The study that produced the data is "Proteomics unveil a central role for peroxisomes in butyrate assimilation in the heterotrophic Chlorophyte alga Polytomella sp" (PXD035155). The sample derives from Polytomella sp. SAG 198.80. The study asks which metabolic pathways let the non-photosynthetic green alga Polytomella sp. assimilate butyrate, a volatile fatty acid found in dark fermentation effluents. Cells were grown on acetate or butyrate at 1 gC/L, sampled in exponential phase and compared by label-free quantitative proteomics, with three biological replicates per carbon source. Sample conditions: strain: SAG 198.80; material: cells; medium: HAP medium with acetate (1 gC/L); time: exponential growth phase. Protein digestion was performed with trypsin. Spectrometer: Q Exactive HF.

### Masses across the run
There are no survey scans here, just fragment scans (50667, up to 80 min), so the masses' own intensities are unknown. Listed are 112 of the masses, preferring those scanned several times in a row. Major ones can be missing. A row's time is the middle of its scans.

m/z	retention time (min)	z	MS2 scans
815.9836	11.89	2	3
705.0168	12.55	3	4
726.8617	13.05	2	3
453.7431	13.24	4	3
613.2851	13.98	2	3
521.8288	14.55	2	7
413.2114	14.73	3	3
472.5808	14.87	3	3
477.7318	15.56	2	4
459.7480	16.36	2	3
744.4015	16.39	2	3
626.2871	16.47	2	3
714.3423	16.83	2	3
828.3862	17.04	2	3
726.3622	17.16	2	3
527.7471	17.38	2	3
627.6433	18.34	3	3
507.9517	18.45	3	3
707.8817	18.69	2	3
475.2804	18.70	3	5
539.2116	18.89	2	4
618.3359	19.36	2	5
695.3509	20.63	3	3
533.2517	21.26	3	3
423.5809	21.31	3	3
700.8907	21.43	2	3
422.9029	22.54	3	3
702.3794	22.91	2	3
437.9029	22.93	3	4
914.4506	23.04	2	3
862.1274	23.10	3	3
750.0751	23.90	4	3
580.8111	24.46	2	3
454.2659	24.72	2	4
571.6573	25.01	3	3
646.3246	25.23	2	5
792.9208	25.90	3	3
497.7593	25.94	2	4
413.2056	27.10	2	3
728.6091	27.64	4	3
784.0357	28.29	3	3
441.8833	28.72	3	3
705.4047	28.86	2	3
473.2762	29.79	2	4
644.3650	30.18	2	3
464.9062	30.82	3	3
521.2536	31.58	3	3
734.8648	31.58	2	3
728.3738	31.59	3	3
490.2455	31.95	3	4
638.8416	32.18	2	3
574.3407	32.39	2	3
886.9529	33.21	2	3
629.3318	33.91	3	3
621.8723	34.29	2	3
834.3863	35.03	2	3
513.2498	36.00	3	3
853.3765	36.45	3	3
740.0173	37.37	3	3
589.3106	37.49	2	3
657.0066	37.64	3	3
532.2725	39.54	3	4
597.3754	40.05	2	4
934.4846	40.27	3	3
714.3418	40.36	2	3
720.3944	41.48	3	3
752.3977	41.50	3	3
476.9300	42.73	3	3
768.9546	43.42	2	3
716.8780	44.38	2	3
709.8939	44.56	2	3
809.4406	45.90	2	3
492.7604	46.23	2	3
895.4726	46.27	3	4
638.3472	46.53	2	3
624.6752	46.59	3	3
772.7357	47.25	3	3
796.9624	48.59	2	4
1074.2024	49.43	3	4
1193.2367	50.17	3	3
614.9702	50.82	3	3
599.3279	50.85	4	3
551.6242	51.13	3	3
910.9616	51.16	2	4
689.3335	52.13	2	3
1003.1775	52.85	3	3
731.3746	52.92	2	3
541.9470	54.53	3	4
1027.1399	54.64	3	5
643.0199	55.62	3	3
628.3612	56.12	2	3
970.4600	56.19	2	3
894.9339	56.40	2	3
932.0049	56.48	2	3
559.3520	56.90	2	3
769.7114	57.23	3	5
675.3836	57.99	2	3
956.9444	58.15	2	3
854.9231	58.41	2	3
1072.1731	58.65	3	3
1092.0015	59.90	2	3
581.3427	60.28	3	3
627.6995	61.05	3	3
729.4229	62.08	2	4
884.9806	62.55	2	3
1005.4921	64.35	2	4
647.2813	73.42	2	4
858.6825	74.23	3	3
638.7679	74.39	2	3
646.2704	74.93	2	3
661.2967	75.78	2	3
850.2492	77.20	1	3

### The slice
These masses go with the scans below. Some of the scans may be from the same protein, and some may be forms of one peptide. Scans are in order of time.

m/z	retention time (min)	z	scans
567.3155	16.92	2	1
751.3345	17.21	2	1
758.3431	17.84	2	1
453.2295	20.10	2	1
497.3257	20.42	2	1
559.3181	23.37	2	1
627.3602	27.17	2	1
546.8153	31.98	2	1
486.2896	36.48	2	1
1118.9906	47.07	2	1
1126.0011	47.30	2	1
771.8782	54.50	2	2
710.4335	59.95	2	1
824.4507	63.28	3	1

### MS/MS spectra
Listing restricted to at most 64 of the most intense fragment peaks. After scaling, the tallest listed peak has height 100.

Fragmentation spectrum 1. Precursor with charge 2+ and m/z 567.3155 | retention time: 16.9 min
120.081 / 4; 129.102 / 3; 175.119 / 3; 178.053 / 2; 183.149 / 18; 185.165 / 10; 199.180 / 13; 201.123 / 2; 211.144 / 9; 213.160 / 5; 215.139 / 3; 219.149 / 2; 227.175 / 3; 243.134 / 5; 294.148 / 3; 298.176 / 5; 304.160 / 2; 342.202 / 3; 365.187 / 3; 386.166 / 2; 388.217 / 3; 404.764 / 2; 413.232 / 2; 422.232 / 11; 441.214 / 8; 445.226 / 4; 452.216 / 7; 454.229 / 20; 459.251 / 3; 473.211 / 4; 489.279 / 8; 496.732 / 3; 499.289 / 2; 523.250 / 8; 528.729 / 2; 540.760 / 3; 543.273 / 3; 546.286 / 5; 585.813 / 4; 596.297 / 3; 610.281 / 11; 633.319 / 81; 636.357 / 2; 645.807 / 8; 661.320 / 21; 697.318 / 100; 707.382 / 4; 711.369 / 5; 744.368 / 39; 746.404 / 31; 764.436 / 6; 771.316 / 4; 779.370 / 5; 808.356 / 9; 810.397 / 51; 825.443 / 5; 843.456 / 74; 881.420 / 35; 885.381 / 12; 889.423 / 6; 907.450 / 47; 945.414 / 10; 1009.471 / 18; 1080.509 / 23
Assignments: {"y2 +M[Oxidation]K": 294.148, "y3 +A": 365.187, "y4 +S": 452.216, "y5 +A": 523.250, "y6 +S": 610.281, "y7 +S": 697.318, "y8 +L": 810.397, "y9 +P": 907.450, "y9++": 454.229, "b2 +LI": 227.175, "y1-H2O": 129.102, "y4-CH4SO": 388.217, "y5-CH4SO": 459.251, "y6-CH4SO": 546.286, "y7-CH4SO": 633.319, "y8-CH4SO": 746.404, "y9-CH4SO": 843.456, "y9-CH4SO++": 422.232, "y9-H2O++": 445.226, "a2": 199.180, "int. PLS": 298.176, "int. PLSSAS": 543.273}
Sequence: LIPLSSASAM[Oxidation]K
ID confidence: high, 99%
Could also be: nothing close
Source protein: Calreticulin (PPAR00522_LOCUS11289, A0A7S0YGD2, Polytomella parva)

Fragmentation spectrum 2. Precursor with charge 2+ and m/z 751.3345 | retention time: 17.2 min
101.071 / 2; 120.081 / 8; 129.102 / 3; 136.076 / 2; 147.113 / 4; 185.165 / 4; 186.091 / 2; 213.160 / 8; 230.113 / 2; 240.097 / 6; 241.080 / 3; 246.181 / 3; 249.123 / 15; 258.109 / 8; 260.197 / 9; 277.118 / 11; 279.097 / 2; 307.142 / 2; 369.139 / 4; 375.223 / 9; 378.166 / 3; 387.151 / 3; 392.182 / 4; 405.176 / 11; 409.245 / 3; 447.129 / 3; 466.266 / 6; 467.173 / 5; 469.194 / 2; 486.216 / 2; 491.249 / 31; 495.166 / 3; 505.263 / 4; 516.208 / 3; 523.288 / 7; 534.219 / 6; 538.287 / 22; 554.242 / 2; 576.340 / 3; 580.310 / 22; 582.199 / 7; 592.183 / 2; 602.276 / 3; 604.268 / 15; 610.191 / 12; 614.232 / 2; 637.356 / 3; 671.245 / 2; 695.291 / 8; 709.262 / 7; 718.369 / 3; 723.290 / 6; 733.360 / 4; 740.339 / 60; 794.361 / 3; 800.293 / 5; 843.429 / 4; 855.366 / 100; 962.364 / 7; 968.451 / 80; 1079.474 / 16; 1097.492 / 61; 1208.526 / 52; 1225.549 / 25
Assignments: {"y1 +K": 147.113, "y2 +V": 246.181, "y3 +Y": 409.245, "y4 +G": 466.266, "y5 +G": 523.288, "y6 +G": 580.310, "y7 +C[Carbamidomethyl]": 740.339, "y8 +D": 855.366, "y9 +I": 968.451, "y10 +E": 1097.492, "y11 +Q": 1225.549, "b2 +FE": 277.118, "b3 +Q": 405.176, "b4 +E": 534.219, "y1-H2O": 129.102, "y10-H2O": 1079.474, "y11-NH3": 1208.526, "y11-H2O++": 604.268, "b4-H2O": 516.208, "b8-NH3": 962.364, "a2": 249.123, "int. EQ-CO": 230.113, "int. EQ-H2O": 240.097, "int. EQ": 258.109, "int. EQE-H2O": 369.139, "int. EQE": 387.151, "int. QEID": 486.216, "imm Q": 101.071, "imm F": 120.081, "imm Y": 136.076}
Sequence: FEQEIDC[Carbamidomethyl]GGGYVK
ID confidence: high, 99%
Could also be: nothing close
Source protein: Calreticulin (PPAR00522_LOCUS11289, A0A7S0YGD2, Polytomella parva)

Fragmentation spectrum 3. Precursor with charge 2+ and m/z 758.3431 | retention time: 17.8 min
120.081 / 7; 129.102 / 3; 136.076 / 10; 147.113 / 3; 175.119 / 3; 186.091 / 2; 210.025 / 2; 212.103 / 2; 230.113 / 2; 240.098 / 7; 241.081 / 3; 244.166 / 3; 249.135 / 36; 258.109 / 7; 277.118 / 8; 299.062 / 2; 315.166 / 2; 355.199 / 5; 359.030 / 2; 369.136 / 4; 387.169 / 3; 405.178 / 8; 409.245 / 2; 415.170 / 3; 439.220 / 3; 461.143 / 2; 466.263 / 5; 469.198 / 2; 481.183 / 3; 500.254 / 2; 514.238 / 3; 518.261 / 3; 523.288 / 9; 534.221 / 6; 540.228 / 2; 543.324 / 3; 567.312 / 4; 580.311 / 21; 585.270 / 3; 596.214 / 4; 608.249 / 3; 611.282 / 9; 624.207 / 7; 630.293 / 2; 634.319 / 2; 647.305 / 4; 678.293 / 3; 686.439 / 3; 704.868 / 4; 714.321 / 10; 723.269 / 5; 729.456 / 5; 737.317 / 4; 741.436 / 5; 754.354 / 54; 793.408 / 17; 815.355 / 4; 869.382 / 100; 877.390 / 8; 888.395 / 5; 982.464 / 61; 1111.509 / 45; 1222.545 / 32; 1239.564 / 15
Relative to scan 2, the neutral mass is about 14.02 Da heavier. Recurring here: scan 2's b2, b3, b4, y1, y3, y4, y5 and y6. Shifted by that mass: scan 2's y7 to 754.354, y8 to 869.382, y9 to 982.464, y10 to 1111.509, y11 to 1239.564.
Assignments: {"y1 +K": 147.113, "y3 +YV": 409.245, "y4 +G": 466.263, "y5 +G": 523.288, "y6 +G": 580.311, "y7 +C[Propionamide]": 754.354, "y8 +D": 869.382, "y9 +I": 982.464, "y10 +E": 1111.509, "y11 +Q": 1239.564, "b2 +FE": 277.118, "b3 +Q": 405.178, "b4 +E": 534.221, "b5 +I": 647.305, "y1-H2O": 129.102, "y11-NH3": 1222.545, "y11-H2O++": 611.282, "b3-H2O": 387.169, "int. EQ-CO": 230.113, "int. EQ-H2O": 240.098, "int. EQ": 258.109, "imm F": 120.081, "imm Y": 136.076}
Sequence: FEQEIDC[Propionamide]GGGYVK
ID confidence: fairly high, 90%
Could also be: nothing close
Source protein: Calreticulin (PPAR00522_LOCUS11289, A0A7S0YGD2, Polytomella parva)

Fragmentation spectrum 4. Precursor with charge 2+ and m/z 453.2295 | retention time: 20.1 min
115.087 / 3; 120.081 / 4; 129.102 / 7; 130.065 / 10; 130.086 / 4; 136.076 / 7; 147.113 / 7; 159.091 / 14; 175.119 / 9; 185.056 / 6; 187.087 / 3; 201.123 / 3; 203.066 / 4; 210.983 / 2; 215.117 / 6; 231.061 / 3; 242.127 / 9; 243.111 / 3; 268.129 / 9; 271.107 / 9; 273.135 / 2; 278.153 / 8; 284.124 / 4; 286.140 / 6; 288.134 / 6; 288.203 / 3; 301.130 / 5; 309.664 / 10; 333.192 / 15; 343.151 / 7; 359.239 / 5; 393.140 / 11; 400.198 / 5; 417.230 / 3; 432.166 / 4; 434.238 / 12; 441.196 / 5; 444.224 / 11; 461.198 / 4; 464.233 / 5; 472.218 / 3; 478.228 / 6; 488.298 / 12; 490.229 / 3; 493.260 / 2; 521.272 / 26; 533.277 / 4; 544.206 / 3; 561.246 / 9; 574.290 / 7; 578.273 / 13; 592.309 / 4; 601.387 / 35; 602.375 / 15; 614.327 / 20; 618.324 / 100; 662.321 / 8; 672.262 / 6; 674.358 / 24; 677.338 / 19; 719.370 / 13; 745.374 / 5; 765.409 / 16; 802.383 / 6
Assignments: {"y1 +K": 147.113, "y2 +W": 333.192, "y3 +T": 434.238, "y4 +S": 521.272, "y5 +P": 618.324, "y5++": 309.664, "y6 +T": 719.370, "b2 +WT": 288.134, "b4 +PS": 472.218, "y1-H2O": 129.102, "y1-NH3": 130.086, "parent-H2O++": 444.224, "int. TPS-H2O": 268.129, "int. TPS": 286.140, "imm W": 159.091}
Sequence: WTPSTWK
ID confidence: fairly high, 95%
Could also be: nothing close
Source protein: Calreticulin (PPAR00522_LOCUS11289, A0A7S0YGD2, Polytomella parva)

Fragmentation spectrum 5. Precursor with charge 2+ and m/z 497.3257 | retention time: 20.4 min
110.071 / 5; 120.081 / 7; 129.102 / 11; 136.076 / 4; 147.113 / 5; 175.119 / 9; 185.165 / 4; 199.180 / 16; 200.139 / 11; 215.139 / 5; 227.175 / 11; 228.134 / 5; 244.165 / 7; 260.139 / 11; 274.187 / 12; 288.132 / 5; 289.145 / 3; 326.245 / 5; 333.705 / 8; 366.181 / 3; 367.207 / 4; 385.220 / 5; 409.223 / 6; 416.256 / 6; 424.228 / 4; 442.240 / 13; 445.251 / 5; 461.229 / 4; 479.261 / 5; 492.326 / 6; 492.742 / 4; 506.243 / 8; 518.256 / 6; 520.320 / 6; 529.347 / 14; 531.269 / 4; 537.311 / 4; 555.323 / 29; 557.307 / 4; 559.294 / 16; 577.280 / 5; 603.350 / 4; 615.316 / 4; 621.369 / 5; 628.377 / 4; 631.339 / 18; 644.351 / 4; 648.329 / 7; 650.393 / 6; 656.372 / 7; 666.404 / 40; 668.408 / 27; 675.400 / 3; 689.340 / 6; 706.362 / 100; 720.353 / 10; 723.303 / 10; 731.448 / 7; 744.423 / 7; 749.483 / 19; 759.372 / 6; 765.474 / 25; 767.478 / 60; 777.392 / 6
Assignments: {"y1 +K": 147.113, "y3 +HT": 385.220, "y4 +G": 442.240, "y5 +L": 555.323, "y6 +I": 668.408, "y7 +V": 767.478, "b2 +LI": 227.175, "b3 +V": 326.245, "y1-H2O": 129.102, "y3-H2O": 367.207, "y4-H2O": 424.228, "y5-H2O": 537.311, "y6-H2O": 650.393, "a2": 199.180, "imm H": 110.071}
Sequence: LIVILGHTK
ID confidence: high, 99%
Could also be: nothing close
Source protein: Carbonic anhydrase (PPAR00522_LOCUS15150, A0A7S0VDS3, Polytomella parva)

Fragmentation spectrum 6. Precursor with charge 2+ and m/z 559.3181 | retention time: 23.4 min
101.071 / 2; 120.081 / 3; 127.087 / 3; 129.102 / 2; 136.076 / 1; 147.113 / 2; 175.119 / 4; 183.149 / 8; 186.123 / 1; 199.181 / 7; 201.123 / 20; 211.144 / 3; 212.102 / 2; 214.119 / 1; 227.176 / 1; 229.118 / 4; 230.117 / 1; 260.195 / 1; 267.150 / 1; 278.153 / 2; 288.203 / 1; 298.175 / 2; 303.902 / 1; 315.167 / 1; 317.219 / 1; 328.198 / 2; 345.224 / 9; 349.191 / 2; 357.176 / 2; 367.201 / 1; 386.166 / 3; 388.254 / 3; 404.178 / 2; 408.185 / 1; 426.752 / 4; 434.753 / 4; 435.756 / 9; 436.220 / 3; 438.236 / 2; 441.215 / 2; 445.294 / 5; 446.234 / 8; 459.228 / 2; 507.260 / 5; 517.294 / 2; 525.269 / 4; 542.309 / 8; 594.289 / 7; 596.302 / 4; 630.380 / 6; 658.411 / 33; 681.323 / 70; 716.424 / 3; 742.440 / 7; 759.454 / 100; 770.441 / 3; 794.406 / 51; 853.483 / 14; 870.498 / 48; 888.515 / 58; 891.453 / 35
Against scan 1, this peptide measures about 15.99 Da lighter. Shared peaks include scan 1's b2. Moved by the same mass: that scan's y2 to 278.153, y3 to 349.191, y4 to 436.220, y5 to 507.260, y6 to 594.289.
Assignments: {"y1 +K": 147.113, "y2 +M": 278.153, "y3 +A": 349.191, "y4 +S": 436.220, "y5 +A": 507.260, "y6 +S": 594.289, "y7 +S": 681.323, "y8 +L": 794.406, "y9 +P": 891.453, "y9++": 446.234, "b2 +LI": 227.176, "y1-H2O": 129.102, "a2": 199.181, "int. PLS": 298.175}
Sequence: LIPLSSASAMK
ID confidence: high, 99%
Could also be: nothing close
Source protein: Calreticulin (PPAR00522_LOCUS11289, A0A7S0YGD2, Polytomella parva)

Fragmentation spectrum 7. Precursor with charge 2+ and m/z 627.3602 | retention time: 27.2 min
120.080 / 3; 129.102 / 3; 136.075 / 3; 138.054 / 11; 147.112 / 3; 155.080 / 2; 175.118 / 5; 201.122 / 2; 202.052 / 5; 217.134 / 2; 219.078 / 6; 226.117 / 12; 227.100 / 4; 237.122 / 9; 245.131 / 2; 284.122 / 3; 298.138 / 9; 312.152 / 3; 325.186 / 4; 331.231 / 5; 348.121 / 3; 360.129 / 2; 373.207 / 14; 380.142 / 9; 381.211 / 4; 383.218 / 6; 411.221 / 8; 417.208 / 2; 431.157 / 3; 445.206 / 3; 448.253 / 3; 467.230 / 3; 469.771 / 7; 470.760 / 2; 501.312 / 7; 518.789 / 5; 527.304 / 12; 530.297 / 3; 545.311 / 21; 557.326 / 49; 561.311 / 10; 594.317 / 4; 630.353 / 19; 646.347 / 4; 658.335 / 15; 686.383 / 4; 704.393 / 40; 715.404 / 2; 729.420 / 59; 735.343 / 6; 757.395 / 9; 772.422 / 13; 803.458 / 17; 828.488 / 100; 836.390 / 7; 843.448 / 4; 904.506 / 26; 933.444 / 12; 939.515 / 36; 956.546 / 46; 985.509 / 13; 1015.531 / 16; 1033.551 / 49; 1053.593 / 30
Assignments: {"y1 +R": 175.118, "y4 +QVV": 501.312, "y5 +E": 630.353, "y6 +V": 729.420, "y7 +V": 828.488, "y8 +Q": 956.546, "y9 +P": 1053.593, "y9++": 527.304, "b2 +IS": 201.122, "y8-NH3": 939.515, "y8-H2O++": 469.771, "y9-NH3++": 518.789, "int. PQ": 226.117, "int. PQV": 325.186}
Sequence: ISPQVVEQVVR
ID confidence: high, 99%
Could also be: nothing close
Source protein: Carbonic anhydrase (PPAR00522_LOCUS15150, A0A7S0VDS3, Polytomella parva)
Probably co-isolated: AM[Oxidation]ETVFPEALK (2+), giving y1 147.112, b2 219.078, y3 331.231, b3 348.121, y5 557.326, y6 704.393, y7 803.458, y8 904.506, y9 1033.551

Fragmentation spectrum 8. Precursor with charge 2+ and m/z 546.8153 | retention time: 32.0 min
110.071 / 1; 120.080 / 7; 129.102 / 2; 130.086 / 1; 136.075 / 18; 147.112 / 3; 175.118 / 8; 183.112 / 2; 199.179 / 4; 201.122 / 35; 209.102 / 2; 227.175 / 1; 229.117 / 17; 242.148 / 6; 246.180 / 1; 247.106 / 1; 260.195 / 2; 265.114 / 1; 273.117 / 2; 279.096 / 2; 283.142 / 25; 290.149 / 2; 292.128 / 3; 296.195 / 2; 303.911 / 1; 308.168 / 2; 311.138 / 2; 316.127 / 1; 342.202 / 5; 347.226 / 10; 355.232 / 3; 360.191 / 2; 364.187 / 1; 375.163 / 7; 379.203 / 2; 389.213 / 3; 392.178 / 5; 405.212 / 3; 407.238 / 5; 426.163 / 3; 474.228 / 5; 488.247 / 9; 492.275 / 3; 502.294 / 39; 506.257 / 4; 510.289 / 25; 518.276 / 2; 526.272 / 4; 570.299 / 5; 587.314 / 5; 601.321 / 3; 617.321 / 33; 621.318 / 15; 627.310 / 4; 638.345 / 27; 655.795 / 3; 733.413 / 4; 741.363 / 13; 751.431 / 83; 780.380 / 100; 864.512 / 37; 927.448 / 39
Assignments: {"y1 +K": 147.112, "y2 +V": 246.180, "y3 +T": 347.226, "y4 +Y": 510.289, "y5 +Q": 638.345, "y6 +I": 751.431, "y7 +I": 864.512, "b2 +DL": 229.117, "b3 +I": 342.202, "y1-H2O": 129.102, "y1-NH3": 130.086, "y4-H2O": 492.275, "y5-NH3": 621.318, "y6-H2O": 733.413, "a2": 201.122, "int. LI-CO": 199.179, "int. LI": 227.175, "int. IQ": 242.148, "int. YT-H2O": 247.106, "int. YT": 265.114, "int. QY": 292.128, "int. IIQ": 355.232, "int. IQY": 405.212, "int. IQYT": 506.257, "imm Y": 136.075}
Sequence: DLIIQYTVK
ID confidence: high, 99%
Could also be: nothing close
Source protein: Calreticulin (PPAR00522_LOCUS11289, A0A7S0YGD2, Polytomella parva)
Probably co-isolated: YFYDIVDR (2+), giving y1 175.118, b2 311.138, y3 389.213, y4 502.294, y5 617.321, y6 780.380, y7 927.448

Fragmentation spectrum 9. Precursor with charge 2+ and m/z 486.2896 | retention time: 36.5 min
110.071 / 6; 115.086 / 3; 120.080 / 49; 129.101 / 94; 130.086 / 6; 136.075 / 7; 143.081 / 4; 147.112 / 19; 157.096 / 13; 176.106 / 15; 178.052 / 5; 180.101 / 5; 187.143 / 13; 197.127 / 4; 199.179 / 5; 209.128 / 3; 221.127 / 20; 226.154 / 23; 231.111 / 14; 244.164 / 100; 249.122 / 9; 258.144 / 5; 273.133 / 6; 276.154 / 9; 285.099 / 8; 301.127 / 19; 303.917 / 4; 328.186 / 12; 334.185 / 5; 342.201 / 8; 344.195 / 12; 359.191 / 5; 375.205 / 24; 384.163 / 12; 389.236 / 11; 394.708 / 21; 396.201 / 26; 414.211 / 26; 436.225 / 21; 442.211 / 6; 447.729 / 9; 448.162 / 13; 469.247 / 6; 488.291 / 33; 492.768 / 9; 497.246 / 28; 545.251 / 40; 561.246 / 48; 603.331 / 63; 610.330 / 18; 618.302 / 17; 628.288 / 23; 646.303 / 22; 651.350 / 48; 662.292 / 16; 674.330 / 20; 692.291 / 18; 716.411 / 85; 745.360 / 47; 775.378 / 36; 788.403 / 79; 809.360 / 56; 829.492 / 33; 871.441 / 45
Assignments: {"y1 +K": 147.112, "y2 +E": 276.154, "y3 +L": 389.236, "y5 +DV": 603.331, "y6 +L": 716.411, "y7 +L": 829.492, "b2 +AA": 143.081, "y1-H2O": 129.101, "y1-NH3": 130.086, "y2-H2O": 258.144, "a2": 115.086}
Sequence: AALLDVLEK
ID confidence: high, 99%
Could also be: nothing close
Source protein: Flavodoxin-like domain-containing protein (PPAR00522_LOCUS20331, A0A7S0VL54, Polytomella parva)

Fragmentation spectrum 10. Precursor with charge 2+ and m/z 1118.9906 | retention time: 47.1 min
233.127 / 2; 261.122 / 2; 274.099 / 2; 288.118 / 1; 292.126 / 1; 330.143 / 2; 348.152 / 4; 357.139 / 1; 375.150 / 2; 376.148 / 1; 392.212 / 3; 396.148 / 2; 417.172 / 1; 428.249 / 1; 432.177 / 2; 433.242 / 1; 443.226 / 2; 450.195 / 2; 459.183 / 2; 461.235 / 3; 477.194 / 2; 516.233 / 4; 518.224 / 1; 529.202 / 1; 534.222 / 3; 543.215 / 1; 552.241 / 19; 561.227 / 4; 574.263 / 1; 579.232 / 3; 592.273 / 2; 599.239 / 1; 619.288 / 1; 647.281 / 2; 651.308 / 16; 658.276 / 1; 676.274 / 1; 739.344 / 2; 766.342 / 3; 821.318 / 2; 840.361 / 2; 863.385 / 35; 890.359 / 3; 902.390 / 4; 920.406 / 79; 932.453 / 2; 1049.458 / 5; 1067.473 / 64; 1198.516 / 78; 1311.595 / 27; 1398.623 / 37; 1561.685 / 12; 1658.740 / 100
Assignments: {"y4": 392.212, "y5 +C[Carbamidomethyl]": 552.241, "y6 +V": 651.308, "y7 +D": 766.342, "y8 +P": 863.385, "y9 +G": 920.406, "y10 +F": 1067.473, "y11 +M": 1198.516, "y12 +I": 1311.595, "y13 +S": 1398.623, "y14 +Y": 1561.685, "y15 +P": 1658.740, "b3 +GFS": 292.126, "b6 +GET": 579.232, "y5-H2O": 534.222, "y9-H2O": 902.390, "y10-H2O": 1049.458, "b6-H2O": 561.227, "b7-H2O": 658.276, "int. PY-CO": 233.127, "int. PY": 261.122, "int. SGE": 274.099, "int. GET": 288.118, "int. PYS-H2O": 330.143, "int. PYS": 348.152, "int. SGET": 375.150, "int. FGPD": 417.172, "int. PYSI": 461.235, "int. PDVC[Carbamidomethyl]G": 529.202, "int. PYSIM": 592.273, "int. PYSIMF": 739.344}
Sequence: GFSGETPYSIMFGPDVC[Carbamidomethyl]GSTK
ID confidence: high, 98%
Could also be: nothing close
Source protein: Calreticulin (PPAR00522_LOCUS11289, A0A7S0YGD2, Polytomella parva)

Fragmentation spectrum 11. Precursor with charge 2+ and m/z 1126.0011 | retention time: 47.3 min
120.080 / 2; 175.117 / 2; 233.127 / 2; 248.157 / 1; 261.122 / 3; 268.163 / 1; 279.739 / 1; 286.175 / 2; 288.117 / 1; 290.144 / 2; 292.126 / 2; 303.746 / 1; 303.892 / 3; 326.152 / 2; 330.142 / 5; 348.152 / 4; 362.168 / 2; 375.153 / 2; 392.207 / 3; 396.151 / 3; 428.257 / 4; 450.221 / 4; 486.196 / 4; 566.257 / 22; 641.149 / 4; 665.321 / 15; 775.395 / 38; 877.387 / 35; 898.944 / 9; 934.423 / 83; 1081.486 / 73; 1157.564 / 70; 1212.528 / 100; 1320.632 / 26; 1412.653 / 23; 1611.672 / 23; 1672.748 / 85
Against scan 10, the neutral mass is about 14.02 Da heavier. Shared peaks include scan 10's b3 and y4. Moved by the same mass: scan 10's y5 to 566.257, y6 to 665.321, y8 to 877.387, y9 to 934.423, y10 to 1081.486.
Assignments: {"y2 +TK": 248.157, "y4 +GS": 392.207, "y5 +C[Propionamide]": 566.257, "y6 +V": 665.321, "y8 +PD": 877.387, "y9 +G": 934.423, "y10 +F": 1081.486, "y11 +M": 1212.528, "y13 +SI": 1412.653, "y15 +PY": 1672.748, "b3 +GFS": 292.126, "int. PY-CO": 233.127, "int. PY": 261.122, "int. GET": 288.117, "int. PYS-H2O": 330.142, "int. PYS": 348.152, "int. TPY": 362.168, "int. PDVC[Propionamide]": 486.196, "imm F": 120.080}
Sequence: GFSGETPYSIMFGPDVC[Propionamide]GSTK
ID confidence: fairly high, 90%
Could also be: nothing close
Source protein: Calreticulin (PPAR00522_LOCUS11289, A0A7S0YGD2, Polytomella parva)

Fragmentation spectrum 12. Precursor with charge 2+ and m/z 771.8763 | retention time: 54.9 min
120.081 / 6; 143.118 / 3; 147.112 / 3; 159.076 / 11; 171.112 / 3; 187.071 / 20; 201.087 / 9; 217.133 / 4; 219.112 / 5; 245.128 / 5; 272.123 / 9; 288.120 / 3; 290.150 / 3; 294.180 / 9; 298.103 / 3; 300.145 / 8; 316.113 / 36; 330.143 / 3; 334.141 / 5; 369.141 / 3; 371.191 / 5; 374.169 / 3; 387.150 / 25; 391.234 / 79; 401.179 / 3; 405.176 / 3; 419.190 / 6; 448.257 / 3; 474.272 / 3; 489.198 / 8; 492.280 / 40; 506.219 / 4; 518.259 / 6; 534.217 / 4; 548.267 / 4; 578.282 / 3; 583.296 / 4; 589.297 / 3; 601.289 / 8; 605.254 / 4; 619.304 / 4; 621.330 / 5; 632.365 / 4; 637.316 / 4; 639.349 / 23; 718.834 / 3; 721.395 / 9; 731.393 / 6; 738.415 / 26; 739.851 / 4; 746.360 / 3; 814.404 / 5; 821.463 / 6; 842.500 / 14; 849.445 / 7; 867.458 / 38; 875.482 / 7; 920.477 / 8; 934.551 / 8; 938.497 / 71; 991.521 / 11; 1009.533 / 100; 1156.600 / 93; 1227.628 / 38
Assignments: {"y1 +K": 147.112, "y2 +F": 294.180, "y3 +P": 391.234, "y4 +T": 492.280, "y5 +F": 639.349, "y6 +V": 738.415, "y7 +E": 867.458, "y8 +A": 938.497, "y9 +A": 1009.533, "y10 +F": 1156.600, "y11 +A": 1227.628, "b2 +DA": 187.071, "b3 +E": 316.113, "b4 +A": 387.150, "b5 +F": 534.217, "b6 +A": 605.254, "y4-H2O": 474.272, "y6-NH3": 721.395, "y7-H2O": 849.445, "y8-H2O": 920.477, "y9-H2O": 991.521, "b3-H2O": 298.103, "b4-H2O": 369.141, "a2": 159.076, "a3": 288.120, "a5": 506.219, "int. AE": 201.087, "int. PF-CO": 217.133, "int. AF": 219.112, "int. PF": 245.128, "int. AEA": 272.123, "int. AFA": 290.150, "int. AAEV": 371.191, "int. AEAF": 419.190, "imm F": 120.081}
Sequence: DAEAFAAEVFTPFK
ID confidence: high, 99%
Could also be: nothing close
Source protein: Calreticulin (PPAR00522_LOCUS11289, A0A7S0YGD2, Polytomella parva)

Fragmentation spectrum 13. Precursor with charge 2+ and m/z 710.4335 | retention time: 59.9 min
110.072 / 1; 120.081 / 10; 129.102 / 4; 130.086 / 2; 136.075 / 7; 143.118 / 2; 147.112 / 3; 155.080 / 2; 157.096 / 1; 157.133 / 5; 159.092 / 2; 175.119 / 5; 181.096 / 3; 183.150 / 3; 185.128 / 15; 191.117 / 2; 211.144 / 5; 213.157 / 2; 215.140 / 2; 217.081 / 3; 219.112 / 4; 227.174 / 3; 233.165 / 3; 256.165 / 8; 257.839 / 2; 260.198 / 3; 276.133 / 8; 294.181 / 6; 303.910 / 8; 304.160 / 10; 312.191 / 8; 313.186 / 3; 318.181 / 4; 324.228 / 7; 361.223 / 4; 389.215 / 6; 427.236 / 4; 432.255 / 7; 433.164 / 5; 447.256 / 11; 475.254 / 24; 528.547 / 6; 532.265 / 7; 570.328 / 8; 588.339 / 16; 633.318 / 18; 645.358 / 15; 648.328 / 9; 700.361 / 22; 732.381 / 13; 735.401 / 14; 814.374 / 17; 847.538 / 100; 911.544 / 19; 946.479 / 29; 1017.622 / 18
Assignments: {"y1 +K": 147.112, "y2 +L": 260.198, "y7": 847.538, "y9 +GI": 1017.622, "b2 +LA": 185.128, "b3 +A": 256.165, "y1-H2O": 129.102, "y1-NH3": 130.086, "a2": 157.133, "int. AFG": 276.133, "int. IPT-H2O": 294.181, "int. IPT": 312.191, "int. FGI": 318.181, "int. AFGI": 389.215, "int. PTLY": 475.254, "int. PTLYI": 588.339, "imm F": 120.081, "imm Y": 136.075}
Sequence: LAAFGIPTLYILK
ID confidence: high, 99%
Could also be: nothing close
Source protein: Flavodoxin-like domain-containing protein (PPAR00522_LOCUS20331, A0A7S0VL54, Polytomella parva)

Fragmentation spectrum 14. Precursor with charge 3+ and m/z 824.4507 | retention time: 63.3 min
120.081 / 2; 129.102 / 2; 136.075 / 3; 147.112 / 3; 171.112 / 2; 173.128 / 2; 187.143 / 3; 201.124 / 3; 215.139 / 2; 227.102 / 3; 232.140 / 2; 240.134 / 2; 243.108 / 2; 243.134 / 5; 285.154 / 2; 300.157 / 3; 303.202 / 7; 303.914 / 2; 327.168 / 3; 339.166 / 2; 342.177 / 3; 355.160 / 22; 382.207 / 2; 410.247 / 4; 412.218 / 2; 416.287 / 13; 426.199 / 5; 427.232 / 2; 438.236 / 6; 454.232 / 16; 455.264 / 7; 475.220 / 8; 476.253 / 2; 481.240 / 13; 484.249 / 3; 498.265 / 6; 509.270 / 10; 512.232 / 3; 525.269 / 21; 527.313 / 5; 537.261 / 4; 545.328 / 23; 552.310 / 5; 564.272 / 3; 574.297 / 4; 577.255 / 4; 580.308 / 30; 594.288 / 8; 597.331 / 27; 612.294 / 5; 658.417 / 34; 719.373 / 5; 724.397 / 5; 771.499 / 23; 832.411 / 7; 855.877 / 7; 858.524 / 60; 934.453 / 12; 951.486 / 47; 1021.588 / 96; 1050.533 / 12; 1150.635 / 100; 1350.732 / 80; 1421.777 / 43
Assignments: {"y1 +K": 147.112, "y3 +GV": 303.202, "y4 +L": 416.287, "y5 +E": 545.328, "y6 +L": 658.417, "y7 +I": 771.499, "y8 +S": 858.524, "y9 +Y": 1021.588, "y10 +E": 1150.635, "y12 +SL": 1350.732, "y13 +A": 1421.777, "b2 +VA": 171.112, "b4 +GN": 342.177, "b5 +I": 455.264, "b7 +AA": 597.331, "b10 +PEQ": 951.486, "y1-H2O": 129.102, "y5-H2O": 527.313, "b5-NH3": 438.236, "b6-NH3": 509.270, "b7-NH3": 580.308, "b10-NH3": 934.453, "int. SL-CO": 173.128, "int. SL": 201.124, "int. LE-CO": 215.139, "int. PE": 227.102, "int. AAP": 240.134, "int. AGN": 243.108, "int. LE": 243.134, "int. GNI": 285.154, "int. ELG": 300.157, "int. PEQ": 355.160, "int. APEQ": 426.199, "int. PEQV": 454.232, "int. PEQVA": 525.269, "int. PEQVAS": 612.294, "imm Y": 136.075}
Sequence: VAGNIAAPEQVASLEYSILELGVK
ID confidence: high, 99%
Could also be: nothing close
Source protein: Carbonic anhydrase (PPAR00522_LOCUS15150, A0A7S0VDS3, Polytomella parva)

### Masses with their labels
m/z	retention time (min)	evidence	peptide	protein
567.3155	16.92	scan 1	LIPLSSASAM[Oxidation]K	Calreticulin (A0A7S0YGD2)
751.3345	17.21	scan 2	FEQEIDC[Carbamidomethyl]GGGYVK	Calreticulin (A0A7S0YGD2)
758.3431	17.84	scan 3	FEQEIDC[Propionamide]GGGYVK	Calreticulin (A0A7S0YGD2)
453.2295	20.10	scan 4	WTPSTWK	Calreticulin (A0A7S0YGD2)
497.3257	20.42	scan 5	LIVILGHTK	Carbonic anhydrase (A0A7S0VDS3)
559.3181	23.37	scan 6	LIPLSSASAMK	Calreticulin (A0A7S0YGD2)
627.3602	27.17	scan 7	ISPQVVEQVVR	Carbonic anhydrase (A0A7S0VDS3)
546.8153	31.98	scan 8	DLIIQYTVK	Calreticulin (A0A7S0YGD2)
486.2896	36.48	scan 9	AALLDVLEK	Flavodoxin-like domain-containing protein (A0A7S0VL54)
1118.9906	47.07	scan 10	GFSGETPYSIMFGPDVC[Carbamidomethyl]GSTK	Calreticulin (A0A7S0YGD2)
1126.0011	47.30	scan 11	GFSGETPYSIMFGPDVC[Propionamide]GSTK	Calreticulin (A0A7S0YGD2)
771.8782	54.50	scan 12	DAEAFAAEVFTPFK	Calreticulin (A0A7S0YGD2)
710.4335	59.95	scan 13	LAAFGIPTLYILK	Flavodoxin-like domain-containing protein (A0A7S0VL54)
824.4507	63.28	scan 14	VAGNIAAPEQVASLEYSILELGVK	Carbonic anhydrase (A0A7S0VDS3)

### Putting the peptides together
- Scans 1, 2, 3, 4, 6, 8, 10, 11 and 12: 6 peptides of Calreticulin (PPAR00522_LOCUS11289, A0A7S0YGD2, Polytomella parva). These scans cover residues 31-37, 88-141 and 338-351 of its 400 residues.
- Scans 5, 7 and 14: 3 peptides of Carbonic anhydrase (PPAR00522_LOCUS15150, A0A7S0VDS3, Polytomella parva). These scans cover residues 104-136 and 178-188 of its 232 residues.
- Scans 9 and 13: 2 peptides of Flavodoxin-like domain-containing protein (PPAR00522_LOCUS20331, A0A7S0VL54, Polytomella parva). These scans cover residues 6-18 and 410-418 of its 436 residues.